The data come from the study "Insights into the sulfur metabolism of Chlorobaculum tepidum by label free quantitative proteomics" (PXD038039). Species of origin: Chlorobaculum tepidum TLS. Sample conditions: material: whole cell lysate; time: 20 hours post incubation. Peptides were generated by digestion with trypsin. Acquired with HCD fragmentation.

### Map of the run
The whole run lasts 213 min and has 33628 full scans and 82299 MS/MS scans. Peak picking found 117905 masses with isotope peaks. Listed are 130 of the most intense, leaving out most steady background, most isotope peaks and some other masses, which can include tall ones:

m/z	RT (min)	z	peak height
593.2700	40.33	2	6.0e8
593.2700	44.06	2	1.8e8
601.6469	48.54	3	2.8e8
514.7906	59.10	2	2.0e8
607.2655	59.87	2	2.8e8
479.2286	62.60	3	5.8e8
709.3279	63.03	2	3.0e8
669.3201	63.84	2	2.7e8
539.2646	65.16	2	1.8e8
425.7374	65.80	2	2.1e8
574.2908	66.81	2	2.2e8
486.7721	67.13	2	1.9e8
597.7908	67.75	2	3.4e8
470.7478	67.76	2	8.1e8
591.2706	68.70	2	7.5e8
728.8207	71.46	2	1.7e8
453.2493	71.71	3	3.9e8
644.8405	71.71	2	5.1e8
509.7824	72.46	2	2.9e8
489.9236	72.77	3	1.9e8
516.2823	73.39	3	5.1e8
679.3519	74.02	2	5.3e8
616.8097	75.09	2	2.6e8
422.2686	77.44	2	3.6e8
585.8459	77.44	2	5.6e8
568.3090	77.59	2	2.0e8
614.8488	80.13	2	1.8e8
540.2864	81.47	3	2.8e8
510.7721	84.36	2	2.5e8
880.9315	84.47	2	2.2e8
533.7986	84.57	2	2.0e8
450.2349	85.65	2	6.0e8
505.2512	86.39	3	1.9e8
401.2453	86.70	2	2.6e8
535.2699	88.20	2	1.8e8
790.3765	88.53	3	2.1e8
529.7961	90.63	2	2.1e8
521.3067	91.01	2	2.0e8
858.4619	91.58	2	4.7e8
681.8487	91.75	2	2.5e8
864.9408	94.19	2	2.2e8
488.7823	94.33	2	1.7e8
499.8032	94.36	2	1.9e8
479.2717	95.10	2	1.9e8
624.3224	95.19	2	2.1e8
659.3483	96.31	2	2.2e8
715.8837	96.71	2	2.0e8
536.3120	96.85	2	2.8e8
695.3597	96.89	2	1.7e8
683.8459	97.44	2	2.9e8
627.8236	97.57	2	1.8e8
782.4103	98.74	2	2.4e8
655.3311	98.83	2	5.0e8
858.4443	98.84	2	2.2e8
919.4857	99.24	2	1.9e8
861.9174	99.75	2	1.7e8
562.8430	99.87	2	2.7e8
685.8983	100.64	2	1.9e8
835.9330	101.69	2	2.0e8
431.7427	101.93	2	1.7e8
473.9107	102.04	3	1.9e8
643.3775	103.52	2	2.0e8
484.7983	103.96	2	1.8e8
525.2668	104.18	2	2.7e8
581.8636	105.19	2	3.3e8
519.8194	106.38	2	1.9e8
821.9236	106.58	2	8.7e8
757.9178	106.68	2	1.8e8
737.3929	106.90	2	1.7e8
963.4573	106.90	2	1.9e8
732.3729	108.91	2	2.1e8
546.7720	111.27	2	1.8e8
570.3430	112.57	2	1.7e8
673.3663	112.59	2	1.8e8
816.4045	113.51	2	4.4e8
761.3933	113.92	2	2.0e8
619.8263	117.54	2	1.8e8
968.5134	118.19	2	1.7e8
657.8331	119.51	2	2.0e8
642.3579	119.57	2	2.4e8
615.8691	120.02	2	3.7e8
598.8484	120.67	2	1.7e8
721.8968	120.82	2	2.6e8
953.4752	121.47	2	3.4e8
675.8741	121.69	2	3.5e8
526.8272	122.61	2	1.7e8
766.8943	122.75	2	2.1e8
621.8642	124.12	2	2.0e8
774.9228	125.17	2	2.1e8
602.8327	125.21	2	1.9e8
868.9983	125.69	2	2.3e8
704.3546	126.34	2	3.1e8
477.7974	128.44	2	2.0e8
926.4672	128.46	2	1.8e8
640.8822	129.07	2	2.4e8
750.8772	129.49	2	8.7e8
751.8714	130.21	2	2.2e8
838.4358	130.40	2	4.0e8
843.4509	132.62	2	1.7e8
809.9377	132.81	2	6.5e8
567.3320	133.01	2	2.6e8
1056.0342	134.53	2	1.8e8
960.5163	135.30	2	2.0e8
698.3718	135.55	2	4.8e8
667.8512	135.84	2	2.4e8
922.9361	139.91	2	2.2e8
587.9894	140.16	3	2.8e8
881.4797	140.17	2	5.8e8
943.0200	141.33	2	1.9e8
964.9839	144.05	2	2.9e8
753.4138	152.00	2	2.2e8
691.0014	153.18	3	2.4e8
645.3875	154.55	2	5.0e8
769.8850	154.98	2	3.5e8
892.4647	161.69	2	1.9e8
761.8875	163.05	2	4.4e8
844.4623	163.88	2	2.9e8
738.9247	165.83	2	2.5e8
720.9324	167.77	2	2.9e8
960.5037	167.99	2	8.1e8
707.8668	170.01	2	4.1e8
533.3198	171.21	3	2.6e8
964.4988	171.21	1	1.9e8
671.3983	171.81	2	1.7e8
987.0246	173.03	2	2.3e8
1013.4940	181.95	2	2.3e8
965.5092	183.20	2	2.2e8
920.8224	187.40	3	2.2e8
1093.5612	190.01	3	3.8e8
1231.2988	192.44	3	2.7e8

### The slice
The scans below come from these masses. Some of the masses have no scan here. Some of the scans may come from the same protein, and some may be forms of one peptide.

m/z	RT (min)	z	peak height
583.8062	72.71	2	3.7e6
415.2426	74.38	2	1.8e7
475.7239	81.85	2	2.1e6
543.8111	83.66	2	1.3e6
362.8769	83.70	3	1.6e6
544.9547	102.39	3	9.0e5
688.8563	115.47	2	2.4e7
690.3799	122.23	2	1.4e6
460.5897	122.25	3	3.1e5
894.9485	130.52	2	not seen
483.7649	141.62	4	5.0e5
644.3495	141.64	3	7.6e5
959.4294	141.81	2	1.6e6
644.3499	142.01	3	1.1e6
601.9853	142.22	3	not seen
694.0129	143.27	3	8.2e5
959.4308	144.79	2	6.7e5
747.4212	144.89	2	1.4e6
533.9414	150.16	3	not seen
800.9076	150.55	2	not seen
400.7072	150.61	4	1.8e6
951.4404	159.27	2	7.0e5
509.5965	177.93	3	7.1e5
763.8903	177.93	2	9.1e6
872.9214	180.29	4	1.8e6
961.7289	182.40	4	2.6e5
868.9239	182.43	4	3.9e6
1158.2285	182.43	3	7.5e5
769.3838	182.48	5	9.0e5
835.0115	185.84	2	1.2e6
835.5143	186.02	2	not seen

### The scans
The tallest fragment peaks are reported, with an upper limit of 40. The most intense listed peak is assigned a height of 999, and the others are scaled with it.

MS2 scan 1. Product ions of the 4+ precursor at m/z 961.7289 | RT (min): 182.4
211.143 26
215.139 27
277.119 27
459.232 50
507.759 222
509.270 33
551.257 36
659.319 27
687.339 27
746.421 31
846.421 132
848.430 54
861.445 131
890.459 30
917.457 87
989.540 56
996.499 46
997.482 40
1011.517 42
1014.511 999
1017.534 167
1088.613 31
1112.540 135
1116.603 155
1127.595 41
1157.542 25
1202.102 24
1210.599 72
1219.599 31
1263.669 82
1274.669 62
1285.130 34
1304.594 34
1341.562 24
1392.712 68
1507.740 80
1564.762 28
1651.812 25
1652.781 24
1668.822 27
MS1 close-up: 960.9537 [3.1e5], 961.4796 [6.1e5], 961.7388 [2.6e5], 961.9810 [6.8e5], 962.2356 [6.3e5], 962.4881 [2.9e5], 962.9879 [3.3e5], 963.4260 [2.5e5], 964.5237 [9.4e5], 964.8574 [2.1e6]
Annotated peaks: int(IP) at 211.143, b2 at 215.139, int(FE) at 277.119, y9(2+) at 459.232, y10(2+) at 507.759, b9(2+) at 509.270, b6 at 746.421, y8 at 846.421, b7 at 861.445, y9 at 917.457, a9 at 989.540, y10-18 at 996.499, y10-17 at 997.482, b18(2+) at 1011.517, y10 at 1014.511, b9 at 1017.534, a10 at 1088.613, b20(2+) at 1112.540, b10 at 1116.603, y11 at 1127.595, b22-18(2+) at 1210.599, b22(2+) at 1219.599, b11 at 1263.669, y12 at 1274.669, b23(2+) at 1285.130, b12 at 1392.712, b13 at 1507.740, b14 at 1564.762
Candidates, best first:
* ITRFEVDGVVFEDGSKLESDLTMFIPAGSGHSVFR as its M+1 isotope (0.99)
Protein: Sulfide-quinone reductase (CT1087, Q8KDG3)

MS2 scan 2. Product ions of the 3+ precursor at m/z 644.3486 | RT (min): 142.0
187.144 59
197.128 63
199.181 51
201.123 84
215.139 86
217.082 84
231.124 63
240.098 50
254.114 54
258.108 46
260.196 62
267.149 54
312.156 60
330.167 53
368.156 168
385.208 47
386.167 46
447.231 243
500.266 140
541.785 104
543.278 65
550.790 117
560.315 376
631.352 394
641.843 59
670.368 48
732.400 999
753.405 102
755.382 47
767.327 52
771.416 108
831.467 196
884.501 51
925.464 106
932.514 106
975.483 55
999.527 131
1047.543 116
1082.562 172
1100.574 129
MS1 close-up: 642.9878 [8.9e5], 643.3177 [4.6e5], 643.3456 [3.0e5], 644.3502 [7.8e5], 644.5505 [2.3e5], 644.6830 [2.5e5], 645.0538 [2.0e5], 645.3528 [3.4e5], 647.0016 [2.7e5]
Annotated peaks: int(LT-28) at 187.144, int(LT-18) at 197.128, int(SL) at 201.123, int(LT) at 215.139, int(DT) at 217.082, int(TLD-18) at 312.156, int(TLD) at 330.167, y4 at 447.231, b9(2+) at 500.266, b10-18(2+) at 541.785, b10(2+) at 550.790, y5 at 560.315, y6 at 631.352, b12-18(2+) at 641.843, b6 at 670.368, y7 at 732.400, b7-18 at 753.405, b7 at 771.416, y8 at 831.467, b8 at 884.501, y9 at 932.514, b9 at 999.527, y10 at 1047.543, b10-18 at 1082.562, b10 at 1100.574
Candidates, best first:
* KHGFSLTLDTVTAINASR (0.99)
Protein: Sulfide-quinone reductase (CT1087, Q8KDG3)

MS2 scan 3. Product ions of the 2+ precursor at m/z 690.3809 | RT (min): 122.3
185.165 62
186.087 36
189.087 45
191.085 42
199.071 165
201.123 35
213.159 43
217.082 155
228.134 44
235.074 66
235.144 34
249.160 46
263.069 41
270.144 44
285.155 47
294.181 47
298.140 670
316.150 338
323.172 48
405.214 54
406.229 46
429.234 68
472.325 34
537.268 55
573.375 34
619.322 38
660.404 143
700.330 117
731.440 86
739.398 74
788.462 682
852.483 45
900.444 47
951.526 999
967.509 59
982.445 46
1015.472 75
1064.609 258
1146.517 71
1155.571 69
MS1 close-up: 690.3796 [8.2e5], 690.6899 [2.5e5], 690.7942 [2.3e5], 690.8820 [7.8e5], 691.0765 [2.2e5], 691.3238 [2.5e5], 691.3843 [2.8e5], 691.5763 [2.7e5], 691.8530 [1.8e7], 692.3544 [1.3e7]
Annotated peaks: int(VI-28) at 185.165, a2 at 189.087, b2-18 at 199.071, int(TV) at 201.123, int(VI) at 213.159, b2 at 217.082, b3-18 at 298.140, b3 at 316.150, int(IYGA) at 405.214, b4 at 429.234, y4 at 472.325, y5 at 573.375, y6 at 660.404, y7 at 731.440, y8 at 788.462, y9 at 951.526, y10 at 1064.609
Candidates, best first:
* DTVIYGASTILAR (0.99)
Protein: Polysaccharide biosynthesis protein (CT0273, Q8KFP9)
Probable second peptide in the scan: SM[Oxidation]MDTVYNEFK (2+), giving b2 at 235.074, y2 at 294.181, y4 at 537.268, y5 at 700.330, y7 at 900.444, y8 at 1015.472, y9 at 1146.517

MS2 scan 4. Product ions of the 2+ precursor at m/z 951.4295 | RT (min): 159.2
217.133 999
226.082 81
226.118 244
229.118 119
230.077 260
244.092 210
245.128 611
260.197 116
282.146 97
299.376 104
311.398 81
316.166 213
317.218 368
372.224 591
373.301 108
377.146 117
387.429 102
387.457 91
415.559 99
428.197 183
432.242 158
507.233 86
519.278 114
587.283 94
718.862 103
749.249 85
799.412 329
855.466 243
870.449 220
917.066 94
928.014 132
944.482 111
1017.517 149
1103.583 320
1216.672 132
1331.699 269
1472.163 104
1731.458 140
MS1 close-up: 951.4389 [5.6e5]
Annotated peaks: int(PGA) at 226.118, b2 at 230.077, int(FAP) at 316.166, y4 at 372.224, b3 at 377.146, int(PMAQ) at 428.197, y8 at 799.412, y9 at 870.449, y10 at 1017.517
Candidates, best first:
* DNFEMTFFAPMAQPGAK (0.90)
Protein: Sulfide-quinone reductase (CT1087, Q8KDG3)

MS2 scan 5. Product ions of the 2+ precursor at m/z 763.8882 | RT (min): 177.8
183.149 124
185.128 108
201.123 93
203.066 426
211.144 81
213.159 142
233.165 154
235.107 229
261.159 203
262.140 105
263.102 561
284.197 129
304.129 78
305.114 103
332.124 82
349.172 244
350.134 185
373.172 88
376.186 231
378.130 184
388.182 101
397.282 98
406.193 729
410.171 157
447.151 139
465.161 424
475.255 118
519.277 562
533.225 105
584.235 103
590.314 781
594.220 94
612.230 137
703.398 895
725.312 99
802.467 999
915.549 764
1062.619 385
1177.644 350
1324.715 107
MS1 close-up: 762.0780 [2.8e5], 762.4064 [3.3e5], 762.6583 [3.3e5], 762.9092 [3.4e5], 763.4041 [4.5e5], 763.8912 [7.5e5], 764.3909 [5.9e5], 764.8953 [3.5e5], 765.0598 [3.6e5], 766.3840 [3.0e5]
Annotated peaks: int(IA) at 185.128, b2 at 203.066, int(LV) at 213.159, int(FL-28) at 233.165, int(DF-28) at 235.107, int(FL) at 261.159, y2 at 262.140, int(DF) at 263.102, int(VIA) at 284.197, b3-18 at 332.124, y3 at 349.172, b3 at 350.134, int(LGSD) at 373.172, int(DFL) at 376.186, int(DFD) at 378.130, y4-18 at 388.182, int(LVIA) at 397.282, y4 at 406.193, int(FDF) at 410.171, b4-18 at 447.151, b4 at 465.161, int(DFLV) at 475.255, y5 at 519.277, a5 at 584.235, y6 at 590.314, b5-18 at 594.220, b5 at 612.230, y7 at 703.398, b6 at 725.312, y8 at 802.467, y9 at 915.549, y10 at 1062.619, y11 at 1177.644, y12 at 1324.715
Candidates, best first:
* SDFDFLVIALGSDK (0.99)
Protein: Sulfide-quinone reductase (CT1087, Q8KDG3)

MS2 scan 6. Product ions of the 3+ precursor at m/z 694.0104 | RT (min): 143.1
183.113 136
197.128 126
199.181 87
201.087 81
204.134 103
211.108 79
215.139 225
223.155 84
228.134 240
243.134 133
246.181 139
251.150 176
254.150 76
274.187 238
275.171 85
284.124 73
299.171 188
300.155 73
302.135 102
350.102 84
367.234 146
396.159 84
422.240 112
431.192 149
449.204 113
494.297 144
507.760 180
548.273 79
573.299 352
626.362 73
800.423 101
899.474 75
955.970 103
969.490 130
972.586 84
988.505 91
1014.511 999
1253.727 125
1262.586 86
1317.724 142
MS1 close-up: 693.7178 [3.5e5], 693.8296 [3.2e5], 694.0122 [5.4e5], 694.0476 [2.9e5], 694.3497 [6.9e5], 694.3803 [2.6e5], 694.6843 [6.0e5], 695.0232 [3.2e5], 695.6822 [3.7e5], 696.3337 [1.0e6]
Annotated peaks: a2 at 215.139, b2 at 243.134, int(TM[Oxidation]F) at 396.159, y10(2+) at 507.760, y10 at 1014.511
Candidates, best first:
* LESDLTM[Oxidation]FIPAGSGHSVFR (0.60)
Protein: Sulfide-quinone reductase (CT1087, Q8KDG3), if the peptide is right

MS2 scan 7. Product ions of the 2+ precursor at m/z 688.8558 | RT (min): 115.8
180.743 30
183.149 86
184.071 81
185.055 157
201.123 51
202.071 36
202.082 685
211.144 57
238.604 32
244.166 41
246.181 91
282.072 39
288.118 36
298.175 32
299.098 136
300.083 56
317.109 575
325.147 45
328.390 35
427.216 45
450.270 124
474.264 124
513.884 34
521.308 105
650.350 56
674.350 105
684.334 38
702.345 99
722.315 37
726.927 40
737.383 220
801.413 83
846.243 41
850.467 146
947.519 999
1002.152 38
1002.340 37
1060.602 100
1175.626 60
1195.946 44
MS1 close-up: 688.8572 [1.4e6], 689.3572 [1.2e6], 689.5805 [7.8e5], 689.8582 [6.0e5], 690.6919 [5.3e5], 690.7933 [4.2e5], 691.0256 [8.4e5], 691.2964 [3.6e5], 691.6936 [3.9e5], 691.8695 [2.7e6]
Annotated peaks: int(LP-28) at 183.149, b2-18 at 184.071, b2-17 at 185.055, int(LS) at 201.123, b2 at 202.082, int(LP) at 211.144, y2 at 246.181, int(SEA) at 288.118, int(PLS) at 298.175, b3-18 at 299.098, b3-17 at 300.083, b3 at 317.109, int(PLSE) at 427.216, y4 at 450.270, y9(2+) at 474.264, y5 at 521.308, y6 at 650.350, y7 at 737.383, y8 at 850.467, y9 at 947.519, y10 at 1060.602, y11 at 1175.626
Candidates, best first:
* NSDLPLSEAGFVK (0.99)
Protein: Sulfide-quinone reductase (CT1087, Q8KDG3)

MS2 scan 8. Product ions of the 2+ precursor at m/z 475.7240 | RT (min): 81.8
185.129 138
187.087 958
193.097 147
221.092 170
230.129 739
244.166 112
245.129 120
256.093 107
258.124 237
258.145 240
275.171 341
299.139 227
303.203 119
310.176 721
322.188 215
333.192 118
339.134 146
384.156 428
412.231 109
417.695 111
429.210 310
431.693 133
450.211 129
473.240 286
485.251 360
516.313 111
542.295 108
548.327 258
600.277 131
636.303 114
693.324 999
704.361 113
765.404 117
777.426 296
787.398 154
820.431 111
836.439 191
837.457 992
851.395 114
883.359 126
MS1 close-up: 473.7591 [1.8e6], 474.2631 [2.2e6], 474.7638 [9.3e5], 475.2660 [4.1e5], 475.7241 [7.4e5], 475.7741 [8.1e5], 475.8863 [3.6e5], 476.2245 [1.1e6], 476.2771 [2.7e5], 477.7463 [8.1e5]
Annotated peaks: a2 at 230.129, b2 at 258.124, y2 at 310.176, int(GYY) at 384.156, y6-17(2+) at 431.693, y3 at 473.240, y4 at 636.303, y5 at 693.324
Candidates, best first:
* AWGYYYK (0.98)
Protein: Sulfide-quinone reductase (CT1087, Q8KDG3)

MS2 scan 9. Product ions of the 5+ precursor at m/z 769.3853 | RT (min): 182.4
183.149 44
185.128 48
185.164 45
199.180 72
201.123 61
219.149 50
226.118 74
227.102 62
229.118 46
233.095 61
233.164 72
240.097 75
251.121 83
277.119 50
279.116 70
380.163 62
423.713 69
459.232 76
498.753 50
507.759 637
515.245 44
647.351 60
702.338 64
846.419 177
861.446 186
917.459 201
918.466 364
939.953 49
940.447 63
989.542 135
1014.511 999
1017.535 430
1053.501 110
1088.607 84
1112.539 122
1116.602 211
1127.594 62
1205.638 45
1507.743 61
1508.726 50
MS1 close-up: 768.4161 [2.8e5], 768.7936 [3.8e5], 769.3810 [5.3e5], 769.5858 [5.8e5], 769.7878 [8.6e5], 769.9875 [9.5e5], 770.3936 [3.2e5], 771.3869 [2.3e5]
Annotated peaks: int(EV-28) at 201.123, int(PAG) at 226.118, int(EV) at 229.118, int(TM) at 233.095, int(MF-28) at 251.121, int(FE) at 277.119, int(MF) at 279.116, int(TMF) at 380.163, y8(2+) at 423.713, y9(2+) at 459.232, y10-18(2+) at 498.753, y10(2+) at 507.759, b5 at 647.351, y8 at 846.419, b7 at 861.446, y9 at 917.459, b8 at 918.466, a9 at 989.542, y10 at 1014.511, b9 at 1017.535, a10 at 1088.607, b20(2+) at 1112.539, b10 at 1116.602, y11 at 1127.594, b13 at 1507.743
Candidates, best first:
* ITRFEVDGVVFEDGSKLESDLTMFIPAGSGHSVFR (0.90)
Protein: Sulfide-quinone reductase (CT1087, Q8KDG3)

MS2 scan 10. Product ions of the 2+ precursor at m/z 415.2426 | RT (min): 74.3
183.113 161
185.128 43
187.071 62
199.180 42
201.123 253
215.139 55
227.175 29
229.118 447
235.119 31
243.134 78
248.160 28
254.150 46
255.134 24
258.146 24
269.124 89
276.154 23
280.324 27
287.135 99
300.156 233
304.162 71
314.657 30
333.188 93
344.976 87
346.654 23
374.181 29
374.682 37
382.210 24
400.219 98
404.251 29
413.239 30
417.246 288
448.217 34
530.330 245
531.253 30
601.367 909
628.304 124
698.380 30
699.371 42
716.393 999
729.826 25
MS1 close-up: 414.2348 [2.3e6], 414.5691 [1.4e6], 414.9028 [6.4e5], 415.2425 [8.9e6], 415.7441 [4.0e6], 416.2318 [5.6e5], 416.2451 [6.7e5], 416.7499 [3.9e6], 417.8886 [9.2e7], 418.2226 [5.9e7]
Annotated peaks: int(AL) at 185.128, int(DA) at 187.071, int(LI-28) at 199.180, a2 at 201.123, int(IE-28) at 215.139, int(LI) at 227.175, b2 at 229.118, int(IE) at 243.134, y2-17 at 287.135, b3 at 300.156, y2 at 304.162, y3-17 at 400.219, b4 at 413.239, y3 at 417.246, y4 at 530.330, y5 at 601.367, y6-18 at 698.380, y6-17 at 699.371, y6 at 716.393
Candidates, best first:
* IDALIER (0.50)
* LDAILER (0.50)
These differ only by I and L, which have the same mass.
Protein: Sulfide-quinone reductase (CT1087, Q8KDG3)

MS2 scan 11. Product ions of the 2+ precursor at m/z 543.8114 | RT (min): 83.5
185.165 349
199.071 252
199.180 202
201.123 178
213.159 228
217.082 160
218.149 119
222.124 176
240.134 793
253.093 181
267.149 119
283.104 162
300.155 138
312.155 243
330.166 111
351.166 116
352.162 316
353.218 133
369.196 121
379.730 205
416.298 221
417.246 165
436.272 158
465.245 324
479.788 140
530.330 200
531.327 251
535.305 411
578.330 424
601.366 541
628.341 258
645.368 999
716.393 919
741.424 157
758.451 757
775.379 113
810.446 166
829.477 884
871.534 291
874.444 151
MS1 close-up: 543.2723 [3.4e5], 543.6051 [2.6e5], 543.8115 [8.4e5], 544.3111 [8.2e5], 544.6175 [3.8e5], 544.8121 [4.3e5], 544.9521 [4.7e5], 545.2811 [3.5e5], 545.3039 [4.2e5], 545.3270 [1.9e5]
Annotated peaks: b2-18 at 240.134, int(IDA) at 300.155, b3-18 at 353.218, y3 at 417.246, y4 at 530.330, y5 at 601.366, y6 at 716.393, y7 at 829.477
Candidates, best first:
* EKIDALIER (0.99)
Protein: Sulfide-quinone reductase (CT1087, Q8KDG3)

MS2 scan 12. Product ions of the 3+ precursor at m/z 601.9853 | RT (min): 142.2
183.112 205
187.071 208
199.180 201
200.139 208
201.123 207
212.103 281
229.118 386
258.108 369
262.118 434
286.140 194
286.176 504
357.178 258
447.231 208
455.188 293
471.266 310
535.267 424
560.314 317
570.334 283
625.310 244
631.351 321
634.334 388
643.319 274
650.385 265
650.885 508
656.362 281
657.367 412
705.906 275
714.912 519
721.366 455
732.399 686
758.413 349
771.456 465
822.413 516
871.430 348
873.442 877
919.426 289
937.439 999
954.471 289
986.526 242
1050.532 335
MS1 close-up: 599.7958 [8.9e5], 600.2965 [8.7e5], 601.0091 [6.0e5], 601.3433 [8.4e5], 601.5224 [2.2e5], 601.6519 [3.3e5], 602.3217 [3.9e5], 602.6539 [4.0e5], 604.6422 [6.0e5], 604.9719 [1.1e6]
Annotated peaks: y4 at 447.231, y5 at 560.314, b6-18 at 625.310, y6 at 631.351, b6 at 643.319, y7 at 732.399, b8 at 871.430, b9-18 at 954.471
Candidates, best first:
* HGFSLTLDTVTAINASR as its M+1 isotope (0.90)
Protein: Sulfide-quinone reductase (CT1087, Q8KDG3)

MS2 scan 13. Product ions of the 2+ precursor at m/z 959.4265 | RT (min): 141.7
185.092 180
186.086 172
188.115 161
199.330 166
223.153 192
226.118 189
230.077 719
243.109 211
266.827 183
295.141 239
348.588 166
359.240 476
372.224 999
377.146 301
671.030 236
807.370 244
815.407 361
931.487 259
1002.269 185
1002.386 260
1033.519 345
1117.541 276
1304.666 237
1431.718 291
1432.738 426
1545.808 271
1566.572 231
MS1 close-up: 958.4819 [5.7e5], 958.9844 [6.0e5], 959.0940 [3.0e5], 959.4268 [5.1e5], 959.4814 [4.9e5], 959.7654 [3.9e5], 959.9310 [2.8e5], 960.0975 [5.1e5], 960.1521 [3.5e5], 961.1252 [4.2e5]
Relative to scan 4, the neutral mass is about 15.99 Da heavier. Shared peaks include scan 4's b2, b3 and y4. Moved by the same mass: that scan's y8 to 815.407, y10 to 1033.519.
Annotated peaks: int(PGA) at 226.118, b2 at 230.077, y4 at 372.224, b3 at 377.146, y8 at 815.407, y10 at 1033.519
Candidates, best first:
* DNFEMTFFAPM[Oxidation]AQPGAK (0.90)
Protein: Sulfide-quinone reductase (CT1087, Q8KDG3)
Probable second peptide in the scan: NGAELGAMQISEQIDALR (2+), giving b3 at 243.109, y3 at 359.240, y8 at 931.487, y13 at 1431.718

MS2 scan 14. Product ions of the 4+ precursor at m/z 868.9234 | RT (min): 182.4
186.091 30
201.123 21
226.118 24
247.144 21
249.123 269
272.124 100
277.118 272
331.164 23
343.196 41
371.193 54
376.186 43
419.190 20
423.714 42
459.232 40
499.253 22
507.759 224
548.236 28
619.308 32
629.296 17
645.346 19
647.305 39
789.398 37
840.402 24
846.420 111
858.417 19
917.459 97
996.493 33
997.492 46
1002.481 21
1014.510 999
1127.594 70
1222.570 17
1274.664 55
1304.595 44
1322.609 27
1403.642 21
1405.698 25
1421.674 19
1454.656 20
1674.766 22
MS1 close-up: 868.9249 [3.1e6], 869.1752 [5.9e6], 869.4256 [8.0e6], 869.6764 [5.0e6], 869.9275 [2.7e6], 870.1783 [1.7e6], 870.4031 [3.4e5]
Relative to scan 9, the neutral mass is about 370.23 Da lighter. Recurring here: scan 9's y8, y8(2+), y9, y9(2+), y10, y10(2+) and y11. Shifted by that mass: scan 9's b5 to 277.118 (b2 here), b8 to 548.236 (b5 here), b9 to 647.305 (b6 here).
Annotated peaks: int(PAG) at 226.118, int(VF) at 247.144, a2 at 249.123, int(VDG) at 272.124, b2 at 277.118, int(VDGV) at 371.193, b3 at 376.186, y8(2+) at 423.714, y9(2+) at 459.232, y10(2+) at 507.759, b5 at 548.236, a6 at 619.308, b6-18 at 629.296, y5 at 645.346, b6 at 647.305, y7 at 789.398, y8 at 846.420, y9 at 917.459, y10-18 at 996.493, y10-17 at 997.492, y10 at 1014.510, y11 at 1127.594, y12 at 1274.664, y13 at 1405.698
Candidates, best first:
* FEVDGVVFEDGSKLESDLTMFIPAGSGHSVFR (0.90)
Protein: Sulfide-quinone reductase (CT1087, Q8KDG3)

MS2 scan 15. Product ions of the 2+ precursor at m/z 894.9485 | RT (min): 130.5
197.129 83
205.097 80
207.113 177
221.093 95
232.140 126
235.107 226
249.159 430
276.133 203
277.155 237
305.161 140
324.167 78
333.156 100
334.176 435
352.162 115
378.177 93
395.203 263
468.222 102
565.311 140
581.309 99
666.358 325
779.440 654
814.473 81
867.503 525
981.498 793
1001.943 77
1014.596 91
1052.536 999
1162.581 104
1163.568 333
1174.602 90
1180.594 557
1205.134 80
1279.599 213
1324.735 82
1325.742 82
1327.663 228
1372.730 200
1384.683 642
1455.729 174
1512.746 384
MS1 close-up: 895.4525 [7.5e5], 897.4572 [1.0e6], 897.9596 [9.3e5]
Annotated peaks: int(GF) at 205.097, int(YG) at 221.093, y2 at 232.140, a2 at 249.159, int(FQ) at 276.133, b2 at 277.155, int(GFQ) at 333.156, b3 at 334.176, y3-17 at 378.177, y3 at 395.203, y5 at 565.311, y6 at 666.358, y7 at 779.440, y9 at 981.498, y10 at 1052.536, y11-18 at 1162.581, y11-17 at 1163.568, y11 at 1180.594, y12 at 1327.663, y13 at 1384.683, y14 at 1455.729, y15 at 1512.746
Candidates, best first:
* LYGAGFQASDITGIYGR (0.99)
Protein: Polysaccharide biosynthesis protein (CT0273, Q8KFP9)

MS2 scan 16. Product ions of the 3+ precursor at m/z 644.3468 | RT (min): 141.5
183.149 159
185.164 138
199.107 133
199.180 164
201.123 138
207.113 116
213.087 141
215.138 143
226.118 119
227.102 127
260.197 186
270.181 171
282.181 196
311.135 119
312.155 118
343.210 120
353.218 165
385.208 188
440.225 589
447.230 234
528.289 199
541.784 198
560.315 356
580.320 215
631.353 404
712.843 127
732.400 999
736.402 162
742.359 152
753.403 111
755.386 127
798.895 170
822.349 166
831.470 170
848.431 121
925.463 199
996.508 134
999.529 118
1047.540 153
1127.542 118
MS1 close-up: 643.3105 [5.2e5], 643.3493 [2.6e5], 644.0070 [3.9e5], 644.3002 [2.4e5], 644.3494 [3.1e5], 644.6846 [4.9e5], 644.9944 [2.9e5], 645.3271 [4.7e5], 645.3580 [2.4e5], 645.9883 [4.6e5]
The same precursor as scan 2. Shared peaks include scan 2's b9, y4, y5, y6, y7, y8 and y10.
Annotated peaks: y4 at 447.230, b10-18(2+) at 541.784, y5 at 560.315, y6 at 631.353, y7 at 732.400, b7-18 at 753.403, y8 at 831.470, b9 at 999.529, y10 at 1047.540
Candidates, best first:
* KHGFSLTLDTVTAINASR (0.90)
Protein: Sulfide-quinone reductase (CT1087, Q8KDG3)

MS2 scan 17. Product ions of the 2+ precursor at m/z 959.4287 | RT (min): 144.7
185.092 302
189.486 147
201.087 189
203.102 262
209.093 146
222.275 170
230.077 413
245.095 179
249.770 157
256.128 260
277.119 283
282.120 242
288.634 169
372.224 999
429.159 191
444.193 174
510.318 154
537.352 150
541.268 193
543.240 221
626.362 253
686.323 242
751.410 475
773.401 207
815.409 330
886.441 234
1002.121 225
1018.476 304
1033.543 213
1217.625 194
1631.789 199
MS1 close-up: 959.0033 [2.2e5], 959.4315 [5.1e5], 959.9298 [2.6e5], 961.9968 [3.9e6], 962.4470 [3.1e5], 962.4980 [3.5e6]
The same precursor as scan 13, but 3 min later. The peaks in common include that scan's b2, y4 and y8.
Annotated peaks: b2 at 230.077, y4 at 372.224, int(PM[Oxidation]AQ) at 444.193, y8-64 at 751.410, y8 at 815.409, y9 at 886.441, y12-64 at 1217.625
Candidates, best first:
* DNFEMTFFAPM[Oxidation]AQPGAK (0.90)
Protein: Sulfide-quinone reductase (CT1087, Q8KDG3)

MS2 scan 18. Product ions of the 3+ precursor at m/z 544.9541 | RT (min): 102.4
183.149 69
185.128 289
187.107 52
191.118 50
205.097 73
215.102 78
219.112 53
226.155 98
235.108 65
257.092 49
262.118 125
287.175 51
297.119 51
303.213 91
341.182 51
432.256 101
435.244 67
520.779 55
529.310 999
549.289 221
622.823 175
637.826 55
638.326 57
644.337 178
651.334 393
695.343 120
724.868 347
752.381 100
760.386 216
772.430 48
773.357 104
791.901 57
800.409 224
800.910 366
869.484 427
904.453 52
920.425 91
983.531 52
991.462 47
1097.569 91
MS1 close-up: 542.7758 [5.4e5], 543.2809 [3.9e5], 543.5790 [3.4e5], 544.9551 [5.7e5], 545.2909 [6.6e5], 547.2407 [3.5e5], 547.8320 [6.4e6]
Annotated peaks: b2 at 185.128, int(AF-28) at 191.118, int(FG) at 205.097, int(AF) at 219.112, int(PK) at 226.155, int(GFG) at 262.118, int(PKD) at 341.182, y4 at 432.256, y8(2+) at 435.244, y10(2+) at 520.779, y5 at 529.310, y11(2+) at 549.289, y12(2+) at 622.823, y6 at 644.337, y13(2+) at 651.334, y14(2+) at 724.868, y15(2+) at 760.386, y7 at 772.430, y8 at 869.484, y9 at 983.531, y11 at 1097.569
Candidates, best first:
* IAFGFGGNPKDPSAVR (0.99)
Protein: Sulfide-quinone reductase (CT1087, Q8KDG3)

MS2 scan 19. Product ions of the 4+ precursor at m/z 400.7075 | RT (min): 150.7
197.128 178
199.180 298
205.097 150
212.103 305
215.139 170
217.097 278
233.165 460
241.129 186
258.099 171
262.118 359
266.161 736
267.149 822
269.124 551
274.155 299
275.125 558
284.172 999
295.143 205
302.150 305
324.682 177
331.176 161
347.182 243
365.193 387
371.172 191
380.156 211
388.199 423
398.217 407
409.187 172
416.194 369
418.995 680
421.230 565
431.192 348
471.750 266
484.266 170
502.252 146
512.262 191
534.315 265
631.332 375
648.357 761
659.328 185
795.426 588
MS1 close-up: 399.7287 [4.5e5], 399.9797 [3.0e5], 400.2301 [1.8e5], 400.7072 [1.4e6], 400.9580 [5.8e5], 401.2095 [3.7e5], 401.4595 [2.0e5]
Annotated peaks: int(GF) at 205.097, b3 at 212.103, a4 at 241.129, int(FN) at 262.118, y2-18 at 266.161, int(FF-28) at 267.149, b4 at 269.124, int(HH) at 275.125, y2 at 284.172, int(FF) at 295.143, int(PGF) at 302.150, y5(2+) at 324.682, int(NLH) at 365.193, a5 at 388.199, y6(2+) at 398.217, int(FFN) at 409.187, b5 at 416.194, y3 at 421.230, int(PGFE) at 431.192, y7(2+) at 471.750, int(NLHH) at 502.252, int(FNLH) at 512.262, y4 at 534.315, y5-17 at 631.332, y5 at 648.357, y6 at 795.426
Candidates, best first:
* GGPGFELFFNLHHK (0.99)
Protein: Sulfide-quinone reductase (CT1087, Q8KDG3)

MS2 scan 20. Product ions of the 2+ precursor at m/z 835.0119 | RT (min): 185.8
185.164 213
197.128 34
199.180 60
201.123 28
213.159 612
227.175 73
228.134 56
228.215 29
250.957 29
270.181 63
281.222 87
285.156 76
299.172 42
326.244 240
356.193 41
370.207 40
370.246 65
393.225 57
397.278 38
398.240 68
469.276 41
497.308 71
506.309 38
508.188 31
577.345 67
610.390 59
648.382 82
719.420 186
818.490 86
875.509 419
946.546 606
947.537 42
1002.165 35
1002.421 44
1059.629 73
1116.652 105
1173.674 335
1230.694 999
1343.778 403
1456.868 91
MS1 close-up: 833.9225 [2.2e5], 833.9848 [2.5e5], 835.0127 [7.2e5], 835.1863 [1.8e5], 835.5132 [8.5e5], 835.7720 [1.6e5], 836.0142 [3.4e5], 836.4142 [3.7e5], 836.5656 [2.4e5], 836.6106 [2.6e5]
Annotated peaks: a2 at 185.164, int(LI-28) at 199.180, b2 at 213.159, int(LI) at 227.175, int(LGG) at 228.134, int(LGGG) at 285.156, int(GGIA) at 299.172, b3 at 326.244, y3 at 393.225, int(LILG) at 397.278, y4 at 506.309, y5 at 577.345, b7 at 610.390, y6 at 648.382, y7 at 719.420, y8 at 818.490, y9 at 875.509, y10 at 946.546, y11 at 1059.629, y12 at 1116.652, y13 at 1173.674, y14 at 1230.694, y15 at 1343.778, y16 at 1456.868
Candidates, best first:
* VLILGGGIAGVAAAIAFR (0.99)
Protein: Sulfide-quinone reductase (CT1087, Q8KDG3)

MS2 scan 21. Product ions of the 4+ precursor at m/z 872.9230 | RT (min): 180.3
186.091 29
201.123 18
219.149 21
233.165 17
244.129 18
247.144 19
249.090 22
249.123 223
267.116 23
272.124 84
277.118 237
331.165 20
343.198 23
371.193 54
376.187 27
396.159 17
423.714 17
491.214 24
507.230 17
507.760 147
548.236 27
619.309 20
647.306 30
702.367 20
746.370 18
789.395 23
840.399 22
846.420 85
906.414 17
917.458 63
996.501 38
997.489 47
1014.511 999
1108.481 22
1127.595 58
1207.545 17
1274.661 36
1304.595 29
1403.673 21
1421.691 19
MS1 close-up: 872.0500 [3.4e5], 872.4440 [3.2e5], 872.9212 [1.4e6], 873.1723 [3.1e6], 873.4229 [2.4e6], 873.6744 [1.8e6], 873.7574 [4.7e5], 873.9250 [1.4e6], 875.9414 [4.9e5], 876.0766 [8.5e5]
Relative to scan 14, this peptide measures about 16.00 Da heavier. Recurring here: that scan's y7, y8, y8(2+), y9, y10, y10(2+), y11 and y12. Shifted by that mass: that scan's y13 to 1421.691.
Annotated peaks: int(VF-28) at 219.149, int(VF) at 247.144, int(TM[Oxidation]) at 249.090, a2 at 249.123, int(VDG) at 272.124, b2 at 277.118, int(VDGV) at 371.193, b3 at 376.187, int(TM[Oxidation]F) at 396.159, y8(2+) at 423.714, b4 at 491.214, int(PAGSGH) at 507.230, y10(2+) at 507.760, b5 at 548.236, a6 at 619.309, b6 at 647.306, y6 at 702.367, b7 at 746.370, y7 at 789.395, y8 at 846.420, y9 at 917.458, y10-18 at 996.501, y10-17 at 997.489, y10 at 1014.511, y11 at 1127.595, y12 at 1274.661, y13 at 1421.691
Candidates, best first:
* FEVDGVVFEDGSKLESDLTM[Oxidation]FIPAGSGHSVFR (0.90)
Protein: Sulfide-quinone reductase (CT1087, Q8KDG3)

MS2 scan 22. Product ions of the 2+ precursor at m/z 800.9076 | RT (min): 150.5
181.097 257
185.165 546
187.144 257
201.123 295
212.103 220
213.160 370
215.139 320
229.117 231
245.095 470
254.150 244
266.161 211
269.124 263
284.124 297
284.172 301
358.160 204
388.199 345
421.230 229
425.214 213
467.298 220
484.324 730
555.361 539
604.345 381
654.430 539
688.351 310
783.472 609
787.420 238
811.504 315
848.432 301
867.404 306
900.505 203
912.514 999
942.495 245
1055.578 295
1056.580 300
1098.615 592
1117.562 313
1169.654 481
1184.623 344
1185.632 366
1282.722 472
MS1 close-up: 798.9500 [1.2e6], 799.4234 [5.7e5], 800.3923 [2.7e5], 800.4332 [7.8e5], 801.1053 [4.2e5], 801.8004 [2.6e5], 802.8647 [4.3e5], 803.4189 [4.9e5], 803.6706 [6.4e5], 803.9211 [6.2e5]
Annotated peaks: b3 at 212.103, y2-18 at 266.161, b4 at 269.124, y2 at 284.172, y3 at 421.230, y7 at 942.495, y8 at 1055.578, y8 iso1 at 1056.580, y9 at 1184.623, y9 iso1 at 1185.632
Candidates, best first:
* GGPGFELFFNLHHK as its M+1 isotope (0.90)
Protein: Sulfide-quinone reductase (CT1087, Q8KDG3)

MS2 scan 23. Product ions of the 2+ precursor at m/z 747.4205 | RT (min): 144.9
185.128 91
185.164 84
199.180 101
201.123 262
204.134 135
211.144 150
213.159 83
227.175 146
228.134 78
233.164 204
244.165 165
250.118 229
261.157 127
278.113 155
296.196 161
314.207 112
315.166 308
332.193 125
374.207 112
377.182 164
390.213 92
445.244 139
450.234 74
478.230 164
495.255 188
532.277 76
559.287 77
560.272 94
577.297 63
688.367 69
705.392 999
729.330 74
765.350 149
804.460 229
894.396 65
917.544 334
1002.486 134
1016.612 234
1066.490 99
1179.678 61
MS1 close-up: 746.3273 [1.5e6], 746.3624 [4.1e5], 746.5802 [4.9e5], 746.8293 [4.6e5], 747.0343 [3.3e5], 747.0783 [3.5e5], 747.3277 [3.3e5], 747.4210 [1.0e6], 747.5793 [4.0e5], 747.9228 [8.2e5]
Annotated peaks: int(VL-28) at 185.164, b2 at 201.123, int(PL) at 211.144, int(VL) at 213.159, int(LN) at 228.134, int(NY-28) at 250.118, y2 at 261.157, int(NY) at 278.113, b3 at 315.166, y3 at 332.193, int(PLY) at 374.207, int(NYV) at 377.182, int(PLYA) at 445.244, a4 at 450.234, b4 at 478.230, y4 at 495.255, b5-18 at 559.287, b5-17 at 560.272, b5 at 577.297, y6-17 at 688.367, y6 at 705.392, y7 at 804.460, y8 at 917.544, y9 at 1016.612, y10 at 1179.678
Candidates, best first:
* SLNYVLVPLYANK (0.99)
Protein: Polysaccharide biosynthesis protein (CT0273, Q8KFP9)

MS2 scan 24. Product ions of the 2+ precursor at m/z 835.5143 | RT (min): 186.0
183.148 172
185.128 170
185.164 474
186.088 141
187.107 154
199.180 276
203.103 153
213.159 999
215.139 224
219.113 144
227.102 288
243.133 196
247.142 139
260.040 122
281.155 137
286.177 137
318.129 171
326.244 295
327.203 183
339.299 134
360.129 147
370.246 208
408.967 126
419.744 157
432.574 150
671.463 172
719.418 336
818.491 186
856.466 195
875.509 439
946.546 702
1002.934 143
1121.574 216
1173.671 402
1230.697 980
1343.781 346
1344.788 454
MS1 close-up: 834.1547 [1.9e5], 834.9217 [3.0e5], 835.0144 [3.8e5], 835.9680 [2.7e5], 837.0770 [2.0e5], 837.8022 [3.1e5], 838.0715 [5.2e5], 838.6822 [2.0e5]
Annotated peaks: int(IA) at 185.128, a2 at 185.164, b2 at 213.159, int(AF) at 219.113, b3 at 326.244, int(AAAI) at 327.203, y7 at 719.418, y8 at 818.491, y9 at 875.509, y10 at 946.546, y13 at 1173.671, y14 at 1230.697, y15 at 1343.781, y15 iso1 at 1344.788
Candidates, best first:
* VLILGGGIAGVAAAIAFR as its M+1 isotope (0.90)
Protein: Sulfide-quinone reductase (CT1087, Q8KDG3)

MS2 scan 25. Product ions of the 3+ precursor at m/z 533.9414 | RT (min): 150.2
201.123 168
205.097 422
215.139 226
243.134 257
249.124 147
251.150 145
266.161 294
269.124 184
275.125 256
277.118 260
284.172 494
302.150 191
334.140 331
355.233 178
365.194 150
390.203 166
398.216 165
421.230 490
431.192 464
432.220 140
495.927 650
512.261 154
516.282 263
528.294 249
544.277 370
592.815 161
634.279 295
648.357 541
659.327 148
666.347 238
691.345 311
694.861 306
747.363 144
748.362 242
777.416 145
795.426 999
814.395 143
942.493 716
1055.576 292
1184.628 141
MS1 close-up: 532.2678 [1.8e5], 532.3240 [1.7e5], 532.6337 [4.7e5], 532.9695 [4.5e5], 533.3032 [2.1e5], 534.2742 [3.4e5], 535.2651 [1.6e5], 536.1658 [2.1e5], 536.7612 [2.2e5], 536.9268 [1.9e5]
The same neutral mass as scan 19, at another charge. Shared peaks include that scan's b4, y2, y3, y5, y6 and y6(2+).
Annotated peaks: int(GF) at 205.097, int(EL-28) at 215.139, int(EL) at 243.134, int(FE-28) at 249.124, int(LH) at 251.150, y2-18 at 266.161, b4 at 269.124, int(HH) at 275.125, int(FE) at 277.118, y2 at 284.172, int(PGF) at 302.150, int(GFE) at 334.140, int(NLH) at 365.194, int(FEL) at 390.203, y6(2+) at 398.216, y3 at 421.230, int(PGFE) at 431.192, y12(3+) at 495.927, int(FNLH) at 512.261, y8(2+) at 528.294, int(PGFEL) at 544.277, y9(2+) at 592.815, y5 at 648.357, y10(2+) at 666.347, int(PGFELF) at 691.345, y11(2+) at 694.861, y6 at 795.426, y7 at 942.493, y8 at 1055.576, y9 at 1184.628
Candidates, best first:
* GGPGFELFFNLHHK (0.99)
Protein: Sulfide-quinone reductase (CT1087, Q8KDG3)

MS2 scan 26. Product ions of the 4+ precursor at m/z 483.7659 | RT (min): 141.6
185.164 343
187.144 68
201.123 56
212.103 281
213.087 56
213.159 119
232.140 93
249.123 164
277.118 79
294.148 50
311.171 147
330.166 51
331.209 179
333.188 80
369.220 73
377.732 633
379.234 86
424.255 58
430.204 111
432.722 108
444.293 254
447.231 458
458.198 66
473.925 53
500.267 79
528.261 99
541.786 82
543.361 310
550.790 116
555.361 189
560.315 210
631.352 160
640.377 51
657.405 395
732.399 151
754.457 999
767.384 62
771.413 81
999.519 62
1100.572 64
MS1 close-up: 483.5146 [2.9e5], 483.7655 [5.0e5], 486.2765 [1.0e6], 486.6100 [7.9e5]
Annotated peaks: int(TLD) at 330.166, y3 at 333.188, y4-17 at 430.204, y4 at 447.231, b9(2+) at 500.267, b10-18(2+) at 541.786, b10(2+) at 550.790, y5 at 560.315, y6 at 631.352, y7 at 732.399, b7 at 771.413, b9 at 999.519, b10 at 1100.572
Candidates, best first:
* KHGFSLTLDTVTAINASR as its M+1 isotope (0.90)
Protein: Sulfide-quinone reductase (CT1087, Q8KDG3)

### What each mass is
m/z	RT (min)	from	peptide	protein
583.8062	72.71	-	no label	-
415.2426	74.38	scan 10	IDALIER (I or L uncertain)	Sulfide-quinone reductase (Q8KDG3)
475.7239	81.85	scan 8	AWGYYYK	Sulfide-quinone reductase (Q8KDG3)
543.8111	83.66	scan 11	EKIDALIER	Sulfide-quinone reductase (Q8KDG3)
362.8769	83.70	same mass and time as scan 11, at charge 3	EKIDALIER	Sulfide-quinone reductase (Q8KDG3)
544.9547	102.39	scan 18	IAFGFGGNPKDPSAVR	Sulfide-quinone reductase (Q8KDG3)
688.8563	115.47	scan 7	NSDLPLSEAGFVK	Sulfide-quinone reductase (Q8KDG3)
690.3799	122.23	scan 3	DTVIYGASTILAR	Polysaccharide biosynthesis protein (Q8KFP9)
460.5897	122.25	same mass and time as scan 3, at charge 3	DTVIYGASTILAR	Polysaccharide biosynthesis protein (Q8KFP9)
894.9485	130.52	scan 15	LYGAGFQASDITGIYGR	Polysaccharide biosynthesis protein (Q8KFP9)
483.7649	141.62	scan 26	KHGFSLTLDTVTAINASR as its M+1 isotope	Sulfide-quinone reductase (Q8KDG3)
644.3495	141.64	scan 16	KHGFSLTLDTVTAINASR	Sulfide-quinone reductase (Q8KDG3)
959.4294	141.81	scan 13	DNFEMTFFAPM[Oxidation]AQPGAK	Sulfide-quinone reductase (Q8KDG3)
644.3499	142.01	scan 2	KHGFSLTLDTVTAINASR	Sulfide-quinone reductase (Q8KDG3)
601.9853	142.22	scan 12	HGFSLTLDTVTAINASR as its M+1 isotope	Sulfide-quinone reductase (Q8KDG3)
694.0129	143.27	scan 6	LESDLTM[Oxidation]FIPAGSGHSVFR (uncertain)	Sulfide-quinone reductase (Q8KDG3), if the peptide is right
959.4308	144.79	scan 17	DNFEMTFFAPM[Oxidation]AQPGAK	Sulfide-quinone reductase (Q8KDG3)
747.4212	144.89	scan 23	SLNYVLVPLYANK	Polysaccharide biosynthesis protein (Q8KFP9)
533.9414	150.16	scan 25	GGPGFELFFNLHHK	Sulfide-quinone reductase (Q8KDG3)
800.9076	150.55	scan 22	GGPGFELFFNLHHK as its M+1 isotope	Sulfide-quinone reductase (Q8KDG3)
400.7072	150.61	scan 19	GGPGFELFFNLHHK	Sulfide-quinone reductase (Q8KDG3)
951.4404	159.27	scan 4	DNFEMTFFAPMAQPGAK	Sulfide-quinone reductase (Q8KDG3)
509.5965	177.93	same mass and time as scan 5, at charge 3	SDFDFLVIALGSDK	Sulfide-quinone reductase (Q8KDG3)
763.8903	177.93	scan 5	SDFDFLVIALGSDK	Sulfide-quinone reductase (Q8KDG3)
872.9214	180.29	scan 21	FEVDGVVFEDGSKLESDLTM[Oxidation]FIPAGSGHSVFR	Sulfide-quinone reductase (Q8KDG3)
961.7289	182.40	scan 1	ITRFEVDGVVFEDGSKLESDLTMFIPAGSGHSVFR as its M+1 isotope	Sulfide-quinone reductase (Q8KDG3)
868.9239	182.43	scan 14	FEVDGVVFEDGSKLESDLTMFIPAGSGHSVFR	Sulfide-quinone reductase (Q8KDG3)
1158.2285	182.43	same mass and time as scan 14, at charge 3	FEVDGVVFEDGSKLESDLTMFIPAGSGHSVFR	Sulfide-quinone reductase (Q8KDG3)
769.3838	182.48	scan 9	ITRFEVDGVVFEDGSKLESDLTMFIPAGSGHSVFR	Sulfide-quinone reductase (Q8KDG3)
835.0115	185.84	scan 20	VLILGGGIAGVAAAIAFR	Sulfide-quinone reductase (Q8KDG3)
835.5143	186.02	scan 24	VLILGGGIAGVAAAIAFR as its M+1 isotope	Sulfide-quinone reductase (Q8KDG3)

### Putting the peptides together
- Scans 1, 2, 4, 5, 7, 8, 9, 10, 11, 12, 13, 14, 16, 17, 18, 19, 20, 21, 22, 24, 25 and 26: 13 peptides of Sulfide-quinone reductase (CT1087, Q8KDG3). These scans cover residues 4-21, 65-82, 94-107, 131-139, 144-173, 181-197, 223-270 and 371-377 of its 390 residues. Scan 6 may belong here too.
- Scans 3, 15 and 23: 3 peptides of Polysaccharide biosynthesis protein (CT0273, Q8KFP9). These scans cover residues 11-36 and 252-268 of its 514 residues.